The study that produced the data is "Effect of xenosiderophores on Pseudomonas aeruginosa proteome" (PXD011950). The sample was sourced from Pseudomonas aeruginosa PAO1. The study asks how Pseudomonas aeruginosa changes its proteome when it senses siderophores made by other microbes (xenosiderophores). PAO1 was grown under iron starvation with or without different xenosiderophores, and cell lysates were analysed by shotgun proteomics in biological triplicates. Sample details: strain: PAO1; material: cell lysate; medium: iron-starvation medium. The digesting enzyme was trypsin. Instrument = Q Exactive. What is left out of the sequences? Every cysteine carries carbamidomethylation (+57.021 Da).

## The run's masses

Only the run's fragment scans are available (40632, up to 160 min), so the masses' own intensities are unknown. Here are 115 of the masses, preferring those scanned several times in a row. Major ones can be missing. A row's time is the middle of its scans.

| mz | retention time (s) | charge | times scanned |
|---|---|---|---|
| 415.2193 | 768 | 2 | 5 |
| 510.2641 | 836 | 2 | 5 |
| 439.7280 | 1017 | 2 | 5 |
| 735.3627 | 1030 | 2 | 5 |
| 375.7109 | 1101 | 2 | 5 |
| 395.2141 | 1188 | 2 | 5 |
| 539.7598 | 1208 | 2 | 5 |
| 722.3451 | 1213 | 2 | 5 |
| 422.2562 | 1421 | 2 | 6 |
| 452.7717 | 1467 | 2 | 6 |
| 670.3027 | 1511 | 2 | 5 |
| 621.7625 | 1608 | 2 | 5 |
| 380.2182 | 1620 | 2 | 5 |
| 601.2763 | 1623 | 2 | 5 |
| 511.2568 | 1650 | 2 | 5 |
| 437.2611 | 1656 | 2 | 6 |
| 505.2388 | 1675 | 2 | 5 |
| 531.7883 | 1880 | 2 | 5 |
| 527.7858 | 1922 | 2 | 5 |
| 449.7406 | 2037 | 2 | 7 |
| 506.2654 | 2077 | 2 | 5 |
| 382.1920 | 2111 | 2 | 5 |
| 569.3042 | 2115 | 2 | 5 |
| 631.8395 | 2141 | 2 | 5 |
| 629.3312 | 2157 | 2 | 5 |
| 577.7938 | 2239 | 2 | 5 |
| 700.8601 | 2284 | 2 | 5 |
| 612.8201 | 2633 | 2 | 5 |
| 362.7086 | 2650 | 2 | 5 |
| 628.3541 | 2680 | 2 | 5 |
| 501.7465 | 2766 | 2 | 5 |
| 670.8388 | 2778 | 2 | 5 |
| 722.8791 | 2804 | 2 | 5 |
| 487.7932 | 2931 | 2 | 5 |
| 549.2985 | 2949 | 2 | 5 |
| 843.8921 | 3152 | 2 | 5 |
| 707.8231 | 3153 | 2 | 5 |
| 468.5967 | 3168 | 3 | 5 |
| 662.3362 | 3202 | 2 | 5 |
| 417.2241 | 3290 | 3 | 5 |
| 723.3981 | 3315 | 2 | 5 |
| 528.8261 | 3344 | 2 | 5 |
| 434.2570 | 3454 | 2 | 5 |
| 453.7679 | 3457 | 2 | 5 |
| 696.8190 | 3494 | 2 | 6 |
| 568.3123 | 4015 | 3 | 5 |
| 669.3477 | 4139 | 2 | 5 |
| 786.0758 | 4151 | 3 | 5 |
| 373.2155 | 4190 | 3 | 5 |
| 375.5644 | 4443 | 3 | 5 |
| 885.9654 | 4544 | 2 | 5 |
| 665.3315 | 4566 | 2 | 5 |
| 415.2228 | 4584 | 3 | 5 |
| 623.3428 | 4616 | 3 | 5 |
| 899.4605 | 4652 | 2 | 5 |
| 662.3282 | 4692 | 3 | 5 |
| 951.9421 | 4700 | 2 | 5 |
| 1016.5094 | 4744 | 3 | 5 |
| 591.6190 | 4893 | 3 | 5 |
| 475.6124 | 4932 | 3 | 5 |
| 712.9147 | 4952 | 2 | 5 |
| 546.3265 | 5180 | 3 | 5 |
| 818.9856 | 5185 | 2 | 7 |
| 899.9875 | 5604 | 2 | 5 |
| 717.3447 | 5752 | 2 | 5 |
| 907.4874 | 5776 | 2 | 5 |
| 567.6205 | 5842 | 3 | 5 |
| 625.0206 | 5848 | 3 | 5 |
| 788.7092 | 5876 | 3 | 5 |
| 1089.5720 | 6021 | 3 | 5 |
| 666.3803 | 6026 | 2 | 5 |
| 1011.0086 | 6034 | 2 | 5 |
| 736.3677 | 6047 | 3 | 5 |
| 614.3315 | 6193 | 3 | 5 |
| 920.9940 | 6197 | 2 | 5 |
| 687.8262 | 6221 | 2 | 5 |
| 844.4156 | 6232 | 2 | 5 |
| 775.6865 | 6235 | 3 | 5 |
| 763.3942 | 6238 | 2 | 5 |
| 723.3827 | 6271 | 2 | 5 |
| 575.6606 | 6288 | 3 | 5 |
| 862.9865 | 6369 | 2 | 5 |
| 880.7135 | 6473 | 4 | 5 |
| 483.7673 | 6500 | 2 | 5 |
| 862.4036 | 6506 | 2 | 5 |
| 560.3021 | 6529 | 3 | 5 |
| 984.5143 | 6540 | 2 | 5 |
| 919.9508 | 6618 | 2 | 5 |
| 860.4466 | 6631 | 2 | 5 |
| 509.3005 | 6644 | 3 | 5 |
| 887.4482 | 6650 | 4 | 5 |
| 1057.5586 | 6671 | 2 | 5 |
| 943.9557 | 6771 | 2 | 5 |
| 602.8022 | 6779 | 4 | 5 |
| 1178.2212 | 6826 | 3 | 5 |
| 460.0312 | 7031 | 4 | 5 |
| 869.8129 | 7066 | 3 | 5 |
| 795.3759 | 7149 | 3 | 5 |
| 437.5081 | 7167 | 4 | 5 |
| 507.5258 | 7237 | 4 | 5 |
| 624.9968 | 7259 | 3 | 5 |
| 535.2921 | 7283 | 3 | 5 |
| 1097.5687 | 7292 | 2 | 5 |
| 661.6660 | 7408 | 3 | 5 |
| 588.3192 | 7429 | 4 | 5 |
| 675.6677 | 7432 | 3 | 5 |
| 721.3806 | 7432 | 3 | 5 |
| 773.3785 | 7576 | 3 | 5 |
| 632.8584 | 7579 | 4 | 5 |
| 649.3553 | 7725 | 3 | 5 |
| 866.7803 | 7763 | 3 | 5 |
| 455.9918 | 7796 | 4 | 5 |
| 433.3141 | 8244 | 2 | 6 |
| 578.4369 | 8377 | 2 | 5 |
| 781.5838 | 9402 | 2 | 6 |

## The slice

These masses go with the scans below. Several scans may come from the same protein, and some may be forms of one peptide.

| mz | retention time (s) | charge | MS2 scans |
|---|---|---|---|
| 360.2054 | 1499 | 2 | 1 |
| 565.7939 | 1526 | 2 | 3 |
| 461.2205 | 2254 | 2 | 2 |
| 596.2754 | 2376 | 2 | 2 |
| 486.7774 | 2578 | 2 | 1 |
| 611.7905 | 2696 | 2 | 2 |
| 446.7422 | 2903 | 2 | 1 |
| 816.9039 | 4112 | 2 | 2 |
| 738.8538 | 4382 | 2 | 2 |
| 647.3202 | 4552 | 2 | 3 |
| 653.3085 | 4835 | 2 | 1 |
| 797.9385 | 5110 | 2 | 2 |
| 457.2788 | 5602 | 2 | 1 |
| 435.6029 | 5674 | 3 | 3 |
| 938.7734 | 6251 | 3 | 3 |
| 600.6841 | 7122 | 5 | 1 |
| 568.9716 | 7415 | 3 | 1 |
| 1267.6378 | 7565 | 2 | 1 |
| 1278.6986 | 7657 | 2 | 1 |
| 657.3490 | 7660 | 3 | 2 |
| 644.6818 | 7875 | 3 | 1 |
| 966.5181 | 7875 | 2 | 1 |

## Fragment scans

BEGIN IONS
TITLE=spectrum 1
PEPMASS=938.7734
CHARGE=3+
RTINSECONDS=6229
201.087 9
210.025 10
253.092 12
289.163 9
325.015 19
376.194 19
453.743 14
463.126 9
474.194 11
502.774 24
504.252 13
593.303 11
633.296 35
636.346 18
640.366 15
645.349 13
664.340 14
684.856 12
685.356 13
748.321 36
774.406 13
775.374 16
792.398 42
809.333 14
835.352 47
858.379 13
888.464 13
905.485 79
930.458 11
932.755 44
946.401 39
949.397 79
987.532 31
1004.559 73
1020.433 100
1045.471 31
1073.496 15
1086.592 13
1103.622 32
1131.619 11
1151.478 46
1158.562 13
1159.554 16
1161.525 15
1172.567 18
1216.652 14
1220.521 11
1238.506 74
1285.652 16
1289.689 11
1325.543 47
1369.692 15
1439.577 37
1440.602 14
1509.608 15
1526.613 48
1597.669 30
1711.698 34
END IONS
Call: QLHDVAQLVVNASNSSMANSDEQSNR (confidence 0.99)
From: Methyl-accepting chemotaxis protein PctC (pctC, Q9HW93) (or a close relative)
Fragment ions: int(HD) 253.092; y2 289.163; y3 376.194; b9²⁺ 502.774; y4 504.252; b5 593.303; y5 633.296; b12-NH3²⁺ 636.346; b6 664.340; y6 748.321; b7-NH3 775.374; b7 792.398; y7 835.352; b8-NH3 888.464; b8 905.485; y8 949.397; b9-NH3 987.532; b9 1004.559; y9 1020.433; b10-NH3 1086.592; b10 1103.622; y10 1151.478; y11 1238.506; y12 1325.543; y13 1439.577; y14 1526.613; y16 1711.698

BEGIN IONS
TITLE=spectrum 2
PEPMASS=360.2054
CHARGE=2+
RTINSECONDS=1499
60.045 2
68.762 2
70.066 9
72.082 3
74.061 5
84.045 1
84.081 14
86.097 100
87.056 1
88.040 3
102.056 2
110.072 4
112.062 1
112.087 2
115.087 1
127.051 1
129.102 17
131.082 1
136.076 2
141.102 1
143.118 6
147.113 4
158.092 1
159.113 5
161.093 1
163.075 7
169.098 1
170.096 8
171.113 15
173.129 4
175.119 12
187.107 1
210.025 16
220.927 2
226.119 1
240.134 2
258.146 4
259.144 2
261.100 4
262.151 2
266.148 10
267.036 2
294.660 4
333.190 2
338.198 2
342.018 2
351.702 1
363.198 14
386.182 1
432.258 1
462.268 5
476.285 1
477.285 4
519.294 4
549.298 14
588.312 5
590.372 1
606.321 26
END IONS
Call: LGSVTSR (confidence 0.99)
From: Methyl-accepting chemotaxis protein PctC (pctC, Q9HW93)
Fragment ions: imm(S) 60.045; imm(V) 72.082; imm(T) 74.061; imm(L/I) 86.097; imm(R-NH3) 112.087; a2 143.118; y1-NH3 158.092; int(SV-CO) 159.113; int(SV-H2O) 169.098; b2 171.113; y1 175.119; int(SV) 187.107; b3-H2O 240.134; b3 258.146; y2 262.151; y5-H2O²⁺ 266.148; y6-H2O²⁺ 294.660; y3 363.198; y4 462.268; y5 549.298; y6-H2O 588.312; y6 606.321

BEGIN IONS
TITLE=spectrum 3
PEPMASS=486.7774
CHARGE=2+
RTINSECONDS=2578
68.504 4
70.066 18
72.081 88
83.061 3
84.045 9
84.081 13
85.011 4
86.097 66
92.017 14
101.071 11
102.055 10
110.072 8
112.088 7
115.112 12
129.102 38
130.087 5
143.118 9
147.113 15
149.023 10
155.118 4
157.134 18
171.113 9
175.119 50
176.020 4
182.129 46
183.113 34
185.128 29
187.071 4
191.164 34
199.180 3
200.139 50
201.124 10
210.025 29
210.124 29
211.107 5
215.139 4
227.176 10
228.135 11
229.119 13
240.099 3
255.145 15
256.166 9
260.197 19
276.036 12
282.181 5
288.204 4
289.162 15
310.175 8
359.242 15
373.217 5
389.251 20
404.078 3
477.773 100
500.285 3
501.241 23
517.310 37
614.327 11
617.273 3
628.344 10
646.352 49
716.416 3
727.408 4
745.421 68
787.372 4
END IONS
Call: QVVEQTIR (confidence 0.99)
From: Methyl-accepting chemotaxis protein PctC (pctC, Q9HW93) (or a close relative)
Fragment ions: imm(V) 72.081; imm(E-H2O) 84.045; imm(L/I) 86.097; a1 101.071; imm(E) 102.055; imm(R-NH3) 112.088; y1 175.119; a2 200.139; int(VE-CO) 201.124; b2-H2O 210.124; b2-NH3 211.107; int(TI) 215.139; b2 228.135; int(VE) 229.119; y2 288.204; b3-NH3 310.175; y6²⁺ 373.217; y3 389.251; precursor-H2O²⁺ 477.773; y4-NH3 500.285; y4 517.310; y5-H2O 628.344; y5 646.352; y6-H2O 727.408; y6 745.421

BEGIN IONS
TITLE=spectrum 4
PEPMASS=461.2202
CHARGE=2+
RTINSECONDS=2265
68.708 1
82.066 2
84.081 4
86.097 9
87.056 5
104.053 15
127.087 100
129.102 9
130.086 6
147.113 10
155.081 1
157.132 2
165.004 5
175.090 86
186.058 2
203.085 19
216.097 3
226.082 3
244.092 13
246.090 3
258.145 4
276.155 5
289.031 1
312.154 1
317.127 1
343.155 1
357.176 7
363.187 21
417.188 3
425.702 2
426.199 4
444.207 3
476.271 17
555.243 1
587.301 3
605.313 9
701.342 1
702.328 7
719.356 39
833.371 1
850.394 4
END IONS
Call: AMNELSEK (confidence 0.99)
From: Methyl-accepting chemotaxis protein PctC (pctC, Q9HW93) (or a close relative)
Fragment ions: imm(K-NH3) 84.081; imm(L/I) 86.097; imm(N) 87.056; imm(M) 104.053; y1-H2O 129.102; y1-NH3 130.086; y1 147.113; a2 175.090; b2 203.085; int(NE-CO) 216.097; int(NE-H2O) 226.082; int(NE) 244.092; int(MN) 246.090; y2-H2O 258.145; y2 276.155; b3 317.127; int(NEL) 357.176; y3 363.187; y7-NH3²⁺ 417.188; y7²⁺ 425.702; int(NELS) 444.207; y4 476.271; y5-H2O 587.301; y5 605.313; y6-H2O 701.342; y6-NH3 702.328; y6 719.356; y7-NH3 833.371; y7 850.394

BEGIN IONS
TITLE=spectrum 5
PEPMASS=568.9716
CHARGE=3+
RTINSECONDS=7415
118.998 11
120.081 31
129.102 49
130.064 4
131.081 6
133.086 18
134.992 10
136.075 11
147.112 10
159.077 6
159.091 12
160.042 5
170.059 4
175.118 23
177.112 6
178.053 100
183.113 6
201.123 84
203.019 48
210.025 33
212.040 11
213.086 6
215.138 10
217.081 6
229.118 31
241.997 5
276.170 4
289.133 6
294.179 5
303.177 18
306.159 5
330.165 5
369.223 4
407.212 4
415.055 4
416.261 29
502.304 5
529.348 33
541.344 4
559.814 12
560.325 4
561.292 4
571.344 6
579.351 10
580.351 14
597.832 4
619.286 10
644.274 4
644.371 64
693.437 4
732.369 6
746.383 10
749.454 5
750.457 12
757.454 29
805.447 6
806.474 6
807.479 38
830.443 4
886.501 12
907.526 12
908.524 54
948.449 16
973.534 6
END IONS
Call: FKMPDISEIDLIQR (confidence 0.99)
From: DNA 3'-5' helicase II (PA1372, Q9I3X2)
Fragment ions: imm(F) 120.081; y1 175.118; b2 276.170; y2 303.177; int(ISE) 330.165; b3 407.212; y3 416.261; y4 529.348; b5 619.286; y5 644.371; b6 732.369; y6 757.454; y7 886.501; b8 948.449; y8 973.534

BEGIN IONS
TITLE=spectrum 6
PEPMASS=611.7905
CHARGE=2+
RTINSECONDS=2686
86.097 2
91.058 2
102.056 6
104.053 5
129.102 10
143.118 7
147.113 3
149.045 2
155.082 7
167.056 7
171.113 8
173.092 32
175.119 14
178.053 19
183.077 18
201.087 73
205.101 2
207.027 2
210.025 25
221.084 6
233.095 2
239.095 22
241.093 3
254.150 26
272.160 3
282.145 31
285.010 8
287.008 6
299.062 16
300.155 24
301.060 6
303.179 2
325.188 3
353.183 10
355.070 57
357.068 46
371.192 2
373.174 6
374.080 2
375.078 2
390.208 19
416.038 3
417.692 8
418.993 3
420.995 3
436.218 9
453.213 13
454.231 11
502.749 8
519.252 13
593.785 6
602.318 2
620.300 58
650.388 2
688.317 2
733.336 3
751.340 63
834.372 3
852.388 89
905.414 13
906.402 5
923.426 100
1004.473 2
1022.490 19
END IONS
Call: EAVATMTESQR (confidence 0.99)
From: Methyl-accepting chemotaxis protein PctC (pctC, Q9HW93) (or a close relative)
Fragment ions: a1 102.056; imm(M) 104.053; int(AV-CO) 143.118; int(AV) 171.113; a2 173.092; y1 175.119; b2-H2O 183.077; b2 201.087; int(TM-CO) 205.101; int(TM) 233.095; a3 272.160; b3-H2O 282.145; b3 300.155; y2 303.179; b4-H2O 353.183; b4 371.192; y3 390.208; y7-H2O²⁺ 417.692; y8-H2O²⁺ 453.213; b5-H2O 454.231; y9-H2O²⁺ 502.749; y4 519.252; y5 620.300; y6-H2O 733.336; y6 751.340; y7-H2O 834.372; y7 852.388; y8-H2O 905.414; y8-NH3 906.402; y8 923.426; y9 1022.490

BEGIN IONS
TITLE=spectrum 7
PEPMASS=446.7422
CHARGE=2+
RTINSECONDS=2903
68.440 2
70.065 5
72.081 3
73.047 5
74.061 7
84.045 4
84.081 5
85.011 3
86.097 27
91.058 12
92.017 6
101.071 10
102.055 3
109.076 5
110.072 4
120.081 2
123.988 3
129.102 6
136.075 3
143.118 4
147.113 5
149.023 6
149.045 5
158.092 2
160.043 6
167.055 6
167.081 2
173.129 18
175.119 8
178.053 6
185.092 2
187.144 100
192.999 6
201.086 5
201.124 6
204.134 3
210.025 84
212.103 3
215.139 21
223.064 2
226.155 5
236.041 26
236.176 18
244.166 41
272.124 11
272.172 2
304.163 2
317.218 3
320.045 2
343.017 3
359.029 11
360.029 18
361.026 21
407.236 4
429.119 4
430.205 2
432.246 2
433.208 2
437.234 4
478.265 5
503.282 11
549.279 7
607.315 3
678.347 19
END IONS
Call: TLAEAYPK (confidence 0.99)
From: Methyl-accepting chemotaxis protein PctC (pctC, Q9HW93)
Fragment ions: imm(P) 70.065; a1 74.061; imm(E-H2O) 84.045; imm(K-NH3) 84.081; imm(L/I) 86.097; imm(E) 102.055; y1-H2O 129.102; imm(Y) 136.075; y1 147.113; a2 187.144; b2 215.139; y2-H2O 226.155; y2 244.166; int(AEA) 272.124; y5²⁺ 304.163; y3 407.236; y4 478.265; y5 607.315; y6 678.347

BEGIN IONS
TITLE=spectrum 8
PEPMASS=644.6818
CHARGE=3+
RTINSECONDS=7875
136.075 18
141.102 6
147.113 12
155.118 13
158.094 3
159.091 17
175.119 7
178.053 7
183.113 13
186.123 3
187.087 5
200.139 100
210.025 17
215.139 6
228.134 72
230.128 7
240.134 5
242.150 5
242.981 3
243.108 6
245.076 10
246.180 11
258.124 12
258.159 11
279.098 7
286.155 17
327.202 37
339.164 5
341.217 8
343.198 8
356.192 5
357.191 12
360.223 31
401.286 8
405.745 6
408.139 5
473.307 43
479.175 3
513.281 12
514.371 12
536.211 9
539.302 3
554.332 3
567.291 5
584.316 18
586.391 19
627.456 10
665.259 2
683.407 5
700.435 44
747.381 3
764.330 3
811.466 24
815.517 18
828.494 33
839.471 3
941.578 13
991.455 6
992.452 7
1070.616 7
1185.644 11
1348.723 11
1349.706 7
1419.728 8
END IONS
Call: NIVWAYDELQNILNVK (confidence 0.99)
From: DNA 3'-5' helicase II (PA1372, Q9I3X2)
Fragment ions: imm(Y) 136.075; y1 147.113; imm(W) 159.091; a2 200.139; b2 228.134; int(WA-CO) 230.128; int(LQ) 242.150; int(QN) 243.108; int(DE) 245.076; y2 246.180; int(WA) 258.124; int(VW-CO) 258.159; int(YD) 279.098; int(VW) 286.155; b3 327.202; int(NIL) 341.217; y3-NH3 343.198; int(LQN) 356.192; int(VWA) 357.191; y3 360.223; int(YDE) 408.139; y4 473.307; int(AYDE) 479.175; b4 513.281; int(WAYD) 536.211; b5-NH3 567.291; b5 584.316; y5 586.391; y6-NH3 683.407; y6 700.435; b6 747.381; y7-NH3 811.466; y7 828.494; y8 941.578; b8 991.455; b8 iso1 992.452; y9 1070.616; y10 1185.644

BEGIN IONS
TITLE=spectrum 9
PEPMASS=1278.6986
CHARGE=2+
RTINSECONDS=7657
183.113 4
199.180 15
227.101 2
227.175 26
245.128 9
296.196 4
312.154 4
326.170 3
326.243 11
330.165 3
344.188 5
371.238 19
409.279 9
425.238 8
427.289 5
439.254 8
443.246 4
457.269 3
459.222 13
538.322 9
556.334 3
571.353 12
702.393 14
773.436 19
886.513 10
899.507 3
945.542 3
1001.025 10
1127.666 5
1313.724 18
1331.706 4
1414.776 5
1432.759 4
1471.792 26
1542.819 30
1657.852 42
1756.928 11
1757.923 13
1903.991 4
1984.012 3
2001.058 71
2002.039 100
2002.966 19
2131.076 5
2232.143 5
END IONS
Call: LIVTEPFVDAGTGEQILAMSLPVR (confidence 0.90)
From: Methyl-accepting chemotaxis protein PctC (pctC, Q9HW93)
Fragment ions: a2 199.180; int(EP) 227.101; b2 227.175; int(PF) 245.128; int(VTE-H2O) 312.154; b3 326.243; int(VTE) 330.165; y3 371.238; b4-H2O 409.279; b4 427.289; int(IVTE) 443.246; int(PFVD) 459.222; b5-H2O 538.322; b5 556.334; y5 571.353; y6 702.393; y7 773.436; y8 886.513; b8 899.507; y19²⁺ 1001.025; y10 1127.666; y12 1313.724; y13 1414.776; y14 1471.792; y15 1542.819; y16 1657.852; y17 1756.928; y17 iso1 1757.923; y18 1903.991; y19-NH3 1984.012; y19 2001.058

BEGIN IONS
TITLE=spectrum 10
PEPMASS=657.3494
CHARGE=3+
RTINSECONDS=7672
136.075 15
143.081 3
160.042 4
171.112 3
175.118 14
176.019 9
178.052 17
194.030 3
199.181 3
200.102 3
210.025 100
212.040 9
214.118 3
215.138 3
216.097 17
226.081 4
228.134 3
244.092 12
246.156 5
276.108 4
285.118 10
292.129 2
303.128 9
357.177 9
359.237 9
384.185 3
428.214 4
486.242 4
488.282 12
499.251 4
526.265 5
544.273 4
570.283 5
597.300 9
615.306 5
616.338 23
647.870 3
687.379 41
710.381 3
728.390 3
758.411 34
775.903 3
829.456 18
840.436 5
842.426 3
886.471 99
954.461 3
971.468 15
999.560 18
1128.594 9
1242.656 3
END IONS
Call: TNSVAAAINELGAAAQEIAR (confidence 0.99)
From: Methyl-accepting chemotaxis protein PctC (pctC, Q9HW93) (or a close relative)
Fragment ions: int(AA) 143.081; int(VA) 171.112; y1 175.118; int(AQ) 200.102; int(AAA) 214.118; b2 216.097; int(NE-H2O) 226.081; int(IN) 228.134; int(NE) 244.092; y2 246.156; b3-H2O 285.118; b3 303.128; int(INE) 357.177; y3 359.237; b4-H2O 384.185; int(AINE) 428.214; y4 488.282; b6-H2O 526.265; b6 544.273; b7-H2O 597.300; b7 615.306; y5 616.338; y6 687.379; b8-H2O 710.381; b8 728.390; y7 758.411; y16-H2O²⁺ 775.903; y8 829.456; b9 842.426; y9 886.471; b10-NH3 954.461; b10 971.468; y10 999.560; y11 1128.594

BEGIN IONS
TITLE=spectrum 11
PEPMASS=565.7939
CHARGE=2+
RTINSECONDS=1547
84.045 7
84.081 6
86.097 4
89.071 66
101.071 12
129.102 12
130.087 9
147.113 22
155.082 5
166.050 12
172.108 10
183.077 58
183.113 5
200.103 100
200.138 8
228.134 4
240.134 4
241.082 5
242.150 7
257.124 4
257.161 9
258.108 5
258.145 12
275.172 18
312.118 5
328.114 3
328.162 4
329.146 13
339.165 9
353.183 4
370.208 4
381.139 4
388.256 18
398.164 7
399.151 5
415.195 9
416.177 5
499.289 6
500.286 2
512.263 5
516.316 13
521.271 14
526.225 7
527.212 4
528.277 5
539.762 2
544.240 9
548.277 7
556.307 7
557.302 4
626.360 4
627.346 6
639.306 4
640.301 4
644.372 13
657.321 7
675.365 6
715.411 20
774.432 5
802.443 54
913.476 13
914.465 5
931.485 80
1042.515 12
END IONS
Call: AQESAQQIQK (confidence 0.99)
From: Methyl-accepting chemotaxis protein PctC (pctC, Q9HW93) (or a close relative)
Fragment ions: imm(E-H2O) 84.045; imm(K-NH3) 84.081; imm(L/I) 86.097; imm(Q) 101.071; y1-H2O 129.102; y1-NH3 130.087; y1 147.113; a2 172.108; b2-NH3 183.077; b2 200.103; int(QI) 242.150; int(QQ) 257.124; y2-H2O 257.161; int(QE) 258.108; y2-NH3 258.145; y2 275.172; b3-NH3 312.118; int(AQQ) 328.162; b3 329.146; int(QQI) 370.208; y3 388.256; b4-H2O 398.164; b4-NH3 399.151; int(SAQQ) 415.195; b4 416.177; y4-NH3 499.289; y4 516.316; y9-H2O²⁺ 521.271; y5-NH3 627.346; y5 644.372; y6 715.411; y7 802.443; y8-H2O 913.476; y8-NH3 914.465; y8 931.485; y9-NH3 1042.515

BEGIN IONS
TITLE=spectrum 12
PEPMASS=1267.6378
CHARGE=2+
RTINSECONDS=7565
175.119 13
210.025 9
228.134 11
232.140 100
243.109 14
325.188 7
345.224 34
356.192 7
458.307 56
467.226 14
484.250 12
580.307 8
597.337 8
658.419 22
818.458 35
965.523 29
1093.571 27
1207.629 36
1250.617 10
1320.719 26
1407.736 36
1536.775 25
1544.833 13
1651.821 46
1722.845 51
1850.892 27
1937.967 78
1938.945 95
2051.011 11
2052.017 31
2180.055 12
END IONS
Call: LNQGALSQADESLNQFCSILIGR (confidence 0.99)
From: DNA 3'-5' helicase II (PA1372, Q9I3X2)
Fragment ions: y1 175.119; b2 228.134; y2 232.140; int(NQ) 243.109; y3 345.224; b3 356.192; y4 458.307; b5-NH3 467.226; b5 484.250; b6-NH3 580.307; b6 597.337; y6 658.419; y7 818.458; y8 965.523; y9 1093.571; y10 1207.629; y11 1320.719; y12 1407.736; y13 1536.775; y14 1651.821; y15 1722.845; y16 1850.892; y17 1937.967; y18 2051.011

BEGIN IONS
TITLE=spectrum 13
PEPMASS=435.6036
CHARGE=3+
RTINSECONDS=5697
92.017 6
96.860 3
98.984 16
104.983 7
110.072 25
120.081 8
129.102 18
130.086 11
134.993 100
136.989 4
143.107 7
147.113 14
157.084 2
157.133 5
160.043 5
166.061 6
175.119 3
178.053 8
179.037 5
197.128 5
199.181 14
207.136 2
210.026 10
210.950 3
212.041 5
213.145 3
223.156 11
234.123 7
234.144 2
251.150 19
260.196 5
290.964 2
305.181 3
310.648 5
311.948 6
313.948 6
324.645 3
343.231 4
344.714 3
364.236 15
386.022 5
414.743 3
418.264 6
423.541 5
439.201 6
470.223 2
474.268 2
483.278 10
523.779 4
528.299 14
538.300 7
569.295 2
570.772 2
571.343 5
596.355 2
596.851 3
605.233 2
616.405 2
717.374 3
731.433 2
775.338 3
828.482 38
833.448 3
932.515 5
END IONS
Call: ILLHPDSGLVLK (confidence 0.99)
From: Methyl-accepting chemotaxis protein PctC (pctC, Q9HW93)
Fragment ions: imm(H) 110.072; y1-H2O 129.102; y1-NH3 130.086; y1 147.113; a2 199.181; y2 260.196; int(LLH) 364.236; y8²⁺ 414.743; int(PDSGL) 470.223; y9-H2O²⁺ 474.268; y9²⁺ 483.278; int(PDSGLV) 569.295; y11²⁺ 596.355; y11²⁺ iso1 596.851; y6 616.405; y7 731.433; y8 828.482; b8 833.448
Probable co-eluting peptide: DSDRMLGLLASK (3+, m/z 435.90): y2 234.144; y3 305.181; y4 418.264; b5 605.233; b7 775.338

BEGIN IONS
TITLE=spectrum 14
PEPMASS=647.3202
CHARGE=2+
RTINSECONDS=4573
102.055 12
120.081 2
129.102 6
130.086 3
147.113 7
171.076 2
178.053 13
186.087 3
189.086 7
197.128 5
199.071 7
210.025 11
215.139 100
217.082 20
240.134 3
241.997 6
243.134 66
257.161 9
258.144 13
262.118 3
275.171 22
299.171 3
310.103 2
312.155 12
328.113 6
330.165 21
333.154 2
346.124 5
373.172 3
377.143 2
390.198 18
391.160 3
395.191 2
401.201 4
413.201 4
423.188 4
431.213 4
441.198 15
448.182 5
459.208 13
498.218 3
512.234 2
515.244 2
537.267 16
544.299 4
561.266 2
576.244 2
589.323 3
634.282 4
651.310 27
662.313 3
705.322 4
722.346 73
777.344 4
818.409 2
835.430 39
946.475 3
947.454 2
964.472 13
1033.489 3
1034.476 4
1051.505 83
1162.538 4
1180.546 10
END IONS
Call: LESEIANFDQK (confidence 0.99)
From: DNA 3'-5' helicase II (PA1372, Q9I3X2)
Fragment ions: imm(E) 102.055; imm(F) 120.081; y1-H2O 129.102; y1-NH3 130.086; y1 147.113; int(AN) 186.087; int(ES-CO) 189.086; int(ES-H2O) 199.071; a2 215.139; int(ES) 217.082; b2 243.134; y2-H2O 257.161; y2-NH3 258.144; int(NF) 262.118; y2 275.171; int(IAN) 299.171; b3-H2O 312.155; int(ESE-H2O) 328.113; b3 330.165; int(ANF) 333.154; int(ESE) 346.124; y3-NH3 373.172; int(NFD) 377.143; y3 390.198; int(FDQ) 391.160; int(SEIA) 401.201; a4 431.213; b4-H2O 441.198; int(ANFD) 448.182; b4 459.208; y4 537.267; y5-NH3 634.282; y5 651.310; y6-NH3 705.322; y6 722.346; y7-NH3 818.409; y7 835.430; y8-NH3 947.454; y8 964.472; y9-H2O 1033.489; y9-NH3 1034.476; y9 1051.505; y10-H2O 1162.538; y10 1180.546

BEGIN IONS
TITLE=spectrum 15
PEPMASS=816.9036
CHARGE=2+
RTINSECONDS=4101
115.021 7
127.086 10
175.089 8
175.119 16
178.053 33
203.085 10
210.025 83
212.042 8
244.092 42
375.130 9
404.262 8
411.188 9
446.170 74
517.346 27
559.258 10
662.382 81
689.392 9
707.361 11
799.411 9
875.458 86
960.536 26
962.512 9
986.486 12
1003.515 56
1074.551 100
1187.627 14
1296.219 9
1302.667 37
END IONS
Call: AMQDIAQGEGDLTKR (confidence 0.99)
From: Methyl-accepting chemotaxis protein PctC (pctC, Q9HW93) (or a close relative)
Fragment ions: a2 175.089; y1 175.119; b2 203.085; int(QD) 244.092; int(MQD) 375.130; y3 404.262; b4 446.170; y4 517.346; b5 559.258; y6 689.392; y8 875.458; y9-NH3 986.486; y9 1003.515; y10 1074.551; y11 1187.627; y12 1302.667

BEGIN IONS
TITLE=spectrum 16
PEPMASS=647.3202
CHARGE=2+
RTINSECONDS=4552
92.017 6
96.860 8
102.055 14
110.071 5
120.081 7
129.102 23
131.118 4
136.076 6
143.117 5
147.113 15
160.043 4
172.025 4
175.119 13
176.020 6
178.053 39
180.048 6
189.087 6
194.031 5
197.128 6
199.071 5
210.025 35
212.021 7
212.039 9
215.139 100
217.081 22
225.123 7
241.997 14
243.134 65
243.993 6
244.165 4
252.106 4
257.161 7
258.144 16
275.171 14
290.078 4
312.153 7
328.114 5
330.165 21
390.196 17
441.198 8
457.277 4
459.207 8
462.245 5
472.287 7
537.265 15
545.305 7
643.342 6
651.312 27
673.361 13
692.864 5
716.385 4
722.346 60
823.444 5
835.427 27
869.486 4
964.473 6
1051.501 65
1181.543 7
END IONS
The same precursor as scan 14 and at about the same time. The peaks in common include scan 14's y2, y3, y4, y5, y6, y7, y8 and y9.
Call: LESEIANFDQK (confidence 0.99)
From: DNA 3'-5' helicase II (PA1372, Q9I3X2)
Fragment ions: imm(E) 102.055; imm(F) 120.081; y1-H2O 129.102; y1 147.113; int(ES-CO) 189.087; int(ES-H2O) 199.071; a2 215.139; int(ES) 217.081; b2-H2O 225.123; b2 243.134; y2-H2O 257.161; y2-NH3 258.144; y2 275.171; b3-H2O 312.153; b3 330.165; y3 390.196; b4-H2O 441.198; b4 459.207; y4 537.265; y5 651.312; y6 722.346; y7 835.427; y8 964.473; y9 1051.501

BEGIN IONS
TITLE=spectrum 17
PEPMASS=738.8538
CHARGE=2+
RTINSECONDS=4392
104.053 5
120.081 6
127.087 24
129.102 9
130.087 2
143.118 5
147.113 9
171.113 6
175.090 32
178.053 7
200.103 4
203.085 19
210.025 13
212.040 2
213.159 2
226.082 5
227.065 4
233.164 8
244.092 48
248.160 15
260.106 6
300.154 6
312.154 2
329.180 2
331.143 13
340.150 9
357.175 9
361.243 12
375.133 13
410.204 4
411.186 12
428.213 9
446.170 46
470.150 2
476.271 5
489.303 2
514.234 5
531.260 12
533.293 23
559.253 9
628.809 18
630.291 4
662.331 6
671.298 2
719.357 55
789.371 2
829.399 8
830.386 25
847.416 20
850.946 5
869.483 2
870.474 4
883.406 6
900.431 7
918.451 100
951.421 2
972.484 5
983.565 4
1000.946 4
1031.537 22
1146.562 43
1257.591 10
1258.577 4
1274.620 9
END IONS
Compared with scan 15, the neutral mass is about 156.10 Da lighter. Shared peaks include that scan's b2, b4 and b5. Moved by the same mass: scan 15's y3 to 248.160 (y2 here), y4 to 361.243 (y3 here), y6 to 533.293 (y5 here), y8 to 719.357 (y7 here), y9 to 847.416 (y8 here).
Call: AMQDIAQGEGDLTK (confidence 0.99)
From: Methyl-accepting chemotaxis protein PctC (pctC, Q9HW93) (or a close relative)
Fragment ions: imm(M) 104.053; y1-H2O 129.102; y1-NH3 130.087; y1 147.113; a2 175.090; int(AQ) 200.103; b2 203.085; int(QD) 244.092; y2 248.160; int(MQ) 260.106; int(DIA) 300.154; b3 331.143; int(QDI) 357.175; y3 361.243; int(MQD) 375.133; int(QDIA) 428.213; b4 446.170; y4 476.271; a5 531.260; y5 533.293; b5 559.253; y12-H2O²⁺ 628.809; b6 630.291; y6 662.331; y7 719.357; y8-H2O 829.399; y8-NH3 830.386; y8 847.416; y9 918.451; y10 1031.537; y11 1146.562; y12-NH3 1257.591; y12 1274.620

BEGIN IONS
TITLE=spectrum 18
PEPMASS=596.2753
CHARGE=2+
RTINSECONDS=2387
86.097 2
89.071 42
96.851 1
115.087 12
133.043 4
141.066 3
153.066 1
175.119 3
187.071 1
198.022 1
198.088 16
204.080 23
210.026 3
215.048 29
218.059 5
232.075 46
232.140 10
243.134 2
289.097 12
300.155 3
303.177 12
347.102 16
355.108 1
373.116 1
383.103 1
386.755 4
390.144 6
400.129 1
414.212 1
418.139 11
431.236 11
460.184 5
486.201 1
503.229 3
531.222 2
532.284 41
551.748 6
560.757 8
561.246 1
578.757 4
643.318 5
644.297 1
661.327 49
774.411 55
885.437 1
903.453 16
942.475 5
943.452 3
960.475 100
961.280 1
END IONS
Call: ACGELETQAGR (confidence 0.99)
From: Methyl-accepting chemotaxis protein PctC (pctC, Q9HW93) (or a close relative)
Fragment ions: imm(L/I) 86.097; imm(C(cam)) 133.043; y1 175.119; int(GE) 187.071; a2 204.080; int(CG) 218.059; b2 232.075; y2 232.140; int(EL) 243.134; b3 289.097; int(GEL) 300.155; y3 303.177; int(CGE) 347.102; a4 390.144; b4-H2O 400.129; y4-NH3 414.212; b4 418.139; y4 431.236; int(CGEL) 460.184; a5 503.229; b5 531.222; y5 532.284; y10-H2O²⁺ 551.748; y10²⁺ 560.757; y6-H2O 643.318; y6-NH3 644.297; y6 661.327; y7 774.411; y8-H2O 885.437; y8 903.453; y9-NH3 943.452; y9 960.475

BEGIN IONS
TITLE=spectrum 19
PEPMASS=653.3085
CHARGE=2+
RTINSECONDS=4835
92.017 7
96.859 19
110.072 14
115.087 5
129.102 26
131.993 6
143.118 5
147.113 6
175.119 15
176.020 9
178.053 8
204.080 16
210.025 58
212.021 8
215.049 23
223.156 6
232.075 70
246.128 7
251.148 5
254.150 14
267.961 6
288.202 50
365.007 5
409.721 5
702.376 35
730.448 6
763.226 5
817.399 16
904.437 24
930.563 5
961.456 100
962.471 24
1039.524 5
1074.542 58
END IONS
Call: ACLGSDGELDLR (confidence 0.99)
From: Probable FAD-dependent oxidoreductase PA4991 (PA4991, Q9HUH4)
Fragment ions: y1 175.119; a2 204.080; b2 232.075; y2 288.202; y6 702.376; y7 817.399; y8 904.437; y9 961.456; y10 1074.542

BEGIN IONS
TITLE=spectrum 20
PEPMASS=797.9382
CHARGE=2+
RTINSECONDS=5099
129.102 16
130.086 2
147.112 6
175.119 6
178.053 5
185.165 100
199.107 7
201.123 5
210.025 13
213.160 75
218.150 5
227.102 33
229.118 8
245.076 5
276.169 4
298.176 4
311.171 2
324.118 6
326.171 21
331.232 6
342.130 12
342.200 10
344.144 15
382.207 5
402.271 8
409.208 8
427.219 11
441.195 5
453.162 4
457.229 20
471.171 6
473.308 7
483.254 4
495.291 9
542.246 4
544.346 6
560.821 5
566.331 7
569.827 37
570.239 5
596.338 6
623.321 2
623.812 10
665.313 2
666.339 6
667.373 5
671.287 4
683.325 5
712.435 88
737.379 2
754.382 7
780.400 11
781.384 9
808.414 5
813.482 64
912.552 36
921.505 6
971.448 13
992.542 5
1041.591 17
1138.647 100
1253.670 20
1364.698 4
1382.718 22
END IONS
Call: IVEDPEVTPAAAALAK (confidence 0.99)
From: DNA 3'-5' helicase II (PA1372, Q9I3X2)
Fragment ions: y1-H2O 129.102; y1-NH3 130.086; y1 147.112; a2 185.165; int(TP) 199.107; y2-NH3 201.123; b2 213.160; y2 218.150; int(PE) 227.102; int(VE) 229.118; int(ED) 245.076; int(VTP) 298.176; int(PAAA) 311.171; int(EDP-H2O) 324.118; int(PEV) 326.171; y3 331.232; int(EDP) 342.130; b3 342.200; int(VED) 344.144; int(PAAAA) 382.207; y4 402.271; int(PEVT) 427.219; int(VEDP) 441.195; b4 457.229; int(EDPE) 471.171; y5 473.308; int(PAAAAL) 495.291; y6 544.346; y12-H2O²⁺ 560.821; y12²⁺ 569.827; b6-H2O 665.313; b6 683.325; y8 712.435; y9 813.482; y10 912.552; y11 1041.591; y12 1138.647; y13 1253.670; y14-H2O 1364.698; y14 1382.718

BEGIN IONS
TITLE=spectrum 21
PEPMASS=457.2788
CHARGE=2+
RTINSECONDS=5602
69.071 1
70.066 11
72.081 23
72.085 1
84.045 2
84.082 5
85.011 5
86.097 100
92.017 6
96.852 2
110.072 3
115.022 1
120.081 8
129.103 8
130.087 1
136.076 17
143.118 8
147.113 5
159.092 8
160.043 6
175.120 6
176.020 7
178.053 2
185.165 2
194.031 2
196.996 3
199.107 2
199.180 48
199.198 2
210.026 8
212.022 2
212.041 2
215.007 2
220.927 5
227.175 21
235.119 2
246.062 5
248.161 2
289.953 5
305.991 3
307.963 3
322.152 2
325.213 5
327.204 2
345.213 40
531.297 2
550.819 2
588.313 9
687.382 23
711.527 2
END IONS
Call: LLVGWPTK (confidence 0.99)
From: Probable FAD-dependent oxidoreductase PA4991 (PA4991, Q9HUH4)
Fragment ions: imm(P) 70.066; imm(V) 72.081; imm(K-NH3) 84.082; imm(L/I) 86.097; y1-H2O 129.103; y1-NH3 130.087; y1 147.113; imm(W) 159.092; int(PT) 199.107; a2 199.180; b2 227.175; y2 248.161; y3-H2O 327.204; y3 345.213; y4 531.297; y5 588.313; y6 687.382

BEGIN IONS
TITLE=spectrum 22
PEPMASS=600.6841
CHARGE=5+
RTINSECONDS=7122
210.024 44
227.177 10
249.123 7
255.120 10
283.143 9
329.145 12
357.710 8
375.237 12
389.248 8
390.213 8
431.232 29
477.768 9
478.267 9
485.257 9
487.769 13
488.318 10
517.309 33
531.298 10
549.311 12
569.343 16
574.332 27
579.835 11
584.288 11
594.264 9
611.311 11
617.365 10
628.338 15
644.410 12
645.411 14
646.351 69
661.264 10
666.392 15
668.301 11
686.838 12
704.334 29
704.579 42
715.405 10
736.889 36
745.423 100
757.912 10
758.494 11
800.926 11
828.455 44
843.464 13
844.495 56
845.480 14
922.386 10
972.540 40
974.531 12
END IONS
Relative to scan 3, this peptide measures about 2026.84 Da heavier. The peaks in common include that scan's y3, y4, y5 and y6.
Call: NAADASHHASDANHQAEDGKQVVEQTIR (confidence 0.90)
From: Methyl-accepting chemotaxis protein PctC (pctC, Q9HW93) (or a close relative)
Fragment ions: int(QAE) 329.145; y3 389.248; y8-H2O²⁺ 477.768; y8-NH3²⁺ 478.267; y4 517.309; y5-H2O 628.338; y5 646.351; y13²⁺ 736.889; y6 745.423; y14²⁺ 800.926; y7 844.495; y8 972.540

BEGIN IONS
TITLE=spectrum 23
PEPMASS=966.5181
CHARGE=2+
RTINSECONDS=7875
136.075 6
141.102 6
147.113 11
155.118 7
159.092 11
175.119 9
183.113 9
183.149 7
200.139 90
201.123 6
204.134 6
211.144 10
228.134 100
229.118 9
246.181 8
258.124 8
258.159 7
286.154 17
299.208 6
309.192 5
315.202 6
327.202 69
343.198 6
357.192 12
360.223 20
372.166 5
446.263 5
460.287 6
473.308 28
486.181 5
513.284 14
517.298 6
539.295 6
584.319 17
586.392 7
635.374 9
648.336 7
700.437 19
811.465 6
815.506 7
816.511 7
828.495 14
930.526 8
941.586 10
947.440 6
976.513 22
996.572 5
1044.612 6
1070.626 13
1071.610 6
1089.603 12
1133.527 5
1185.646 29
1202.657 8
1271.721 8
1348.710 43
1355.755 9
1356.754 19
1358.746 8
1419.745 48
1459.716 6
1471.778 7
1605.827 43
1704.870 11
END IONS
Same neutral mass as scan 8, in a different charge state and at about the same time. The peaks in common include that scan's y3, y4, y5, y6, y7, y8, y9 and y10.
Call: NIVWAYDELQNILNVK (confidence 0.99)
From: DNA 3'-5' helicase II (PA1372, Q9I3X2)
Fragment ions: imm(Y) 136.075; y1 147.113; imm(W) 159.092; a2 200.139; b2 228.134; y2 246.181; int(WA) 258.124; int(VW-CO) 258.159; int(VW) 286.154; a3 299.208; b3-H2O 309.192; b3 327.202; y3-NH3 343.198; int(VWA) 357.192; y3 360.223; y4 473.308; b4 513.284; b5 584.319; y5 586.392; y6 700.437; y7-NH3 811.465; y7 828.495; y8 941.586; y9 1070.626; y10 1185.646; y11 1348.710; y12 1419.745; b12 1459.716; y13 1605.827

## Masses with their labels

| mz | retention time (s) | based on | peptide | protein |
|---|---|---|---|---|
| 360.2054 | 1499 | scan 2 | LGSVTSR | pctC |
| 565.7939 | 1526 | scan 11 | AQESAQQIQK | pctC (or a close relative) |
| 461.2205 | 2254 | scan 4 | AMNELSEK | pctC (or a close relative) |
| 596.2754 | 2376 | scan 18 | ACGELETQAGR | pctC (or a close relative) |
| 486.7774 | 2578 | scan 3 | QVVEQTIR | pctC (or a close relative) |
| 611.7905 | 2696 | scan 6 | EAVATMTESQR | pctC (or a close relative) |
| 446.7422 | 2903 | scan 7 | TLAEAYPK | pctC |
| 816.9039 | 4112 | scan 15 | AMQDIAQGEGDLTKR | pctC (or a close relative) |
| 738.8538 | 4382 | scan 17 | AMQDIAQGEGDLTK | pctC (or a close relative) |
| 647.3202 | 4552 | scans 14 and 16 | LESEIANFDQK | DNA 3'-5' helicase II (Q9I3X2) |
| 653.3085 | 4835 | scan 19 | ACLGSDGELDLR | PA4991 |
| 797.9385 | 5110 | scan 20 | IVEDPEVTPAAAALAK | DNA 3'-5' helicase II (Q9I3X2) |
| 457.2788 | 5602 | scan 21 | LLVGWPTK | PA4991 |
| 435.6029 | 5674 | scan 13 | ILLHPDSGLVLK | pctC |
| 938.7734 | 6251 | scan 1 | QLHDVAQLVVNASNSSMANSDEQSNR | pctC (or a close relative) |
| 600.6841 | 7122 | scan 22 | NAADASHHASDANHQAEDGKQVVEQTIR | pctC (or a close relative) |
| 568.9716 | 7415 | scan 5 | FKMPDISEIDLIQR | DNA 3'-5' helicase II (Q9I3X2) |
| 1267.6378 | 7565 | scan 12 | LNQGALSQADESLNQFCSILIGR | DNA 3'-5' helicase II (Q9I3X2) |
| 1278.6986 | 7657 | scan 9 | LIVTEPFVDAGTGEQILAMSLPVR | pctC |
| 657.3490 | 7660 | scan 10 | TNSVAAAINELGAAAQEIAR | pctC (or a close relative) |
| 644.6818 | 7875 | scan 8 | NIVWAYDELQNILNVK | DNA 3'-5' helicase II (Q9I3X2) |
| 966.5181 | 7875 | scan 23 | NIVWAYDELQNILNVK | DNA 3'-5' helicase II (Q9I3X2) |

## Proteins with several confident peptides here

- Scans 1, 2, 3, 4, 6, 7, 9, 10, 11, 13, 15, 17, 18 and 22: 14 peptides of Methyl-accepting chemotaxis protein PctC (pctC, Q9HW93). These scans cover residues 141-164, 206-225, 313-327, 363-444, 511-520, 531-541, 557-563 and 612-622 of its 632 residues. 10 of the peptides could also come from a close relative.
- Scans 5, 8, 12, 14, 16, 20 and 23: 5 peptides of DNA 3'-5' helicase II (PA1372, Q9I3X2). These scans cover residues 78-100, 183-209, 377-392 and 657-670 of its 711 residues.
- Scans 19 and 21: 2 peptides of Probable FAD-dependent oxidoreductase PA4991 (PA4991, Q9HUH4). These scans cover residues 80-91 and 338-345 of its 391 residues.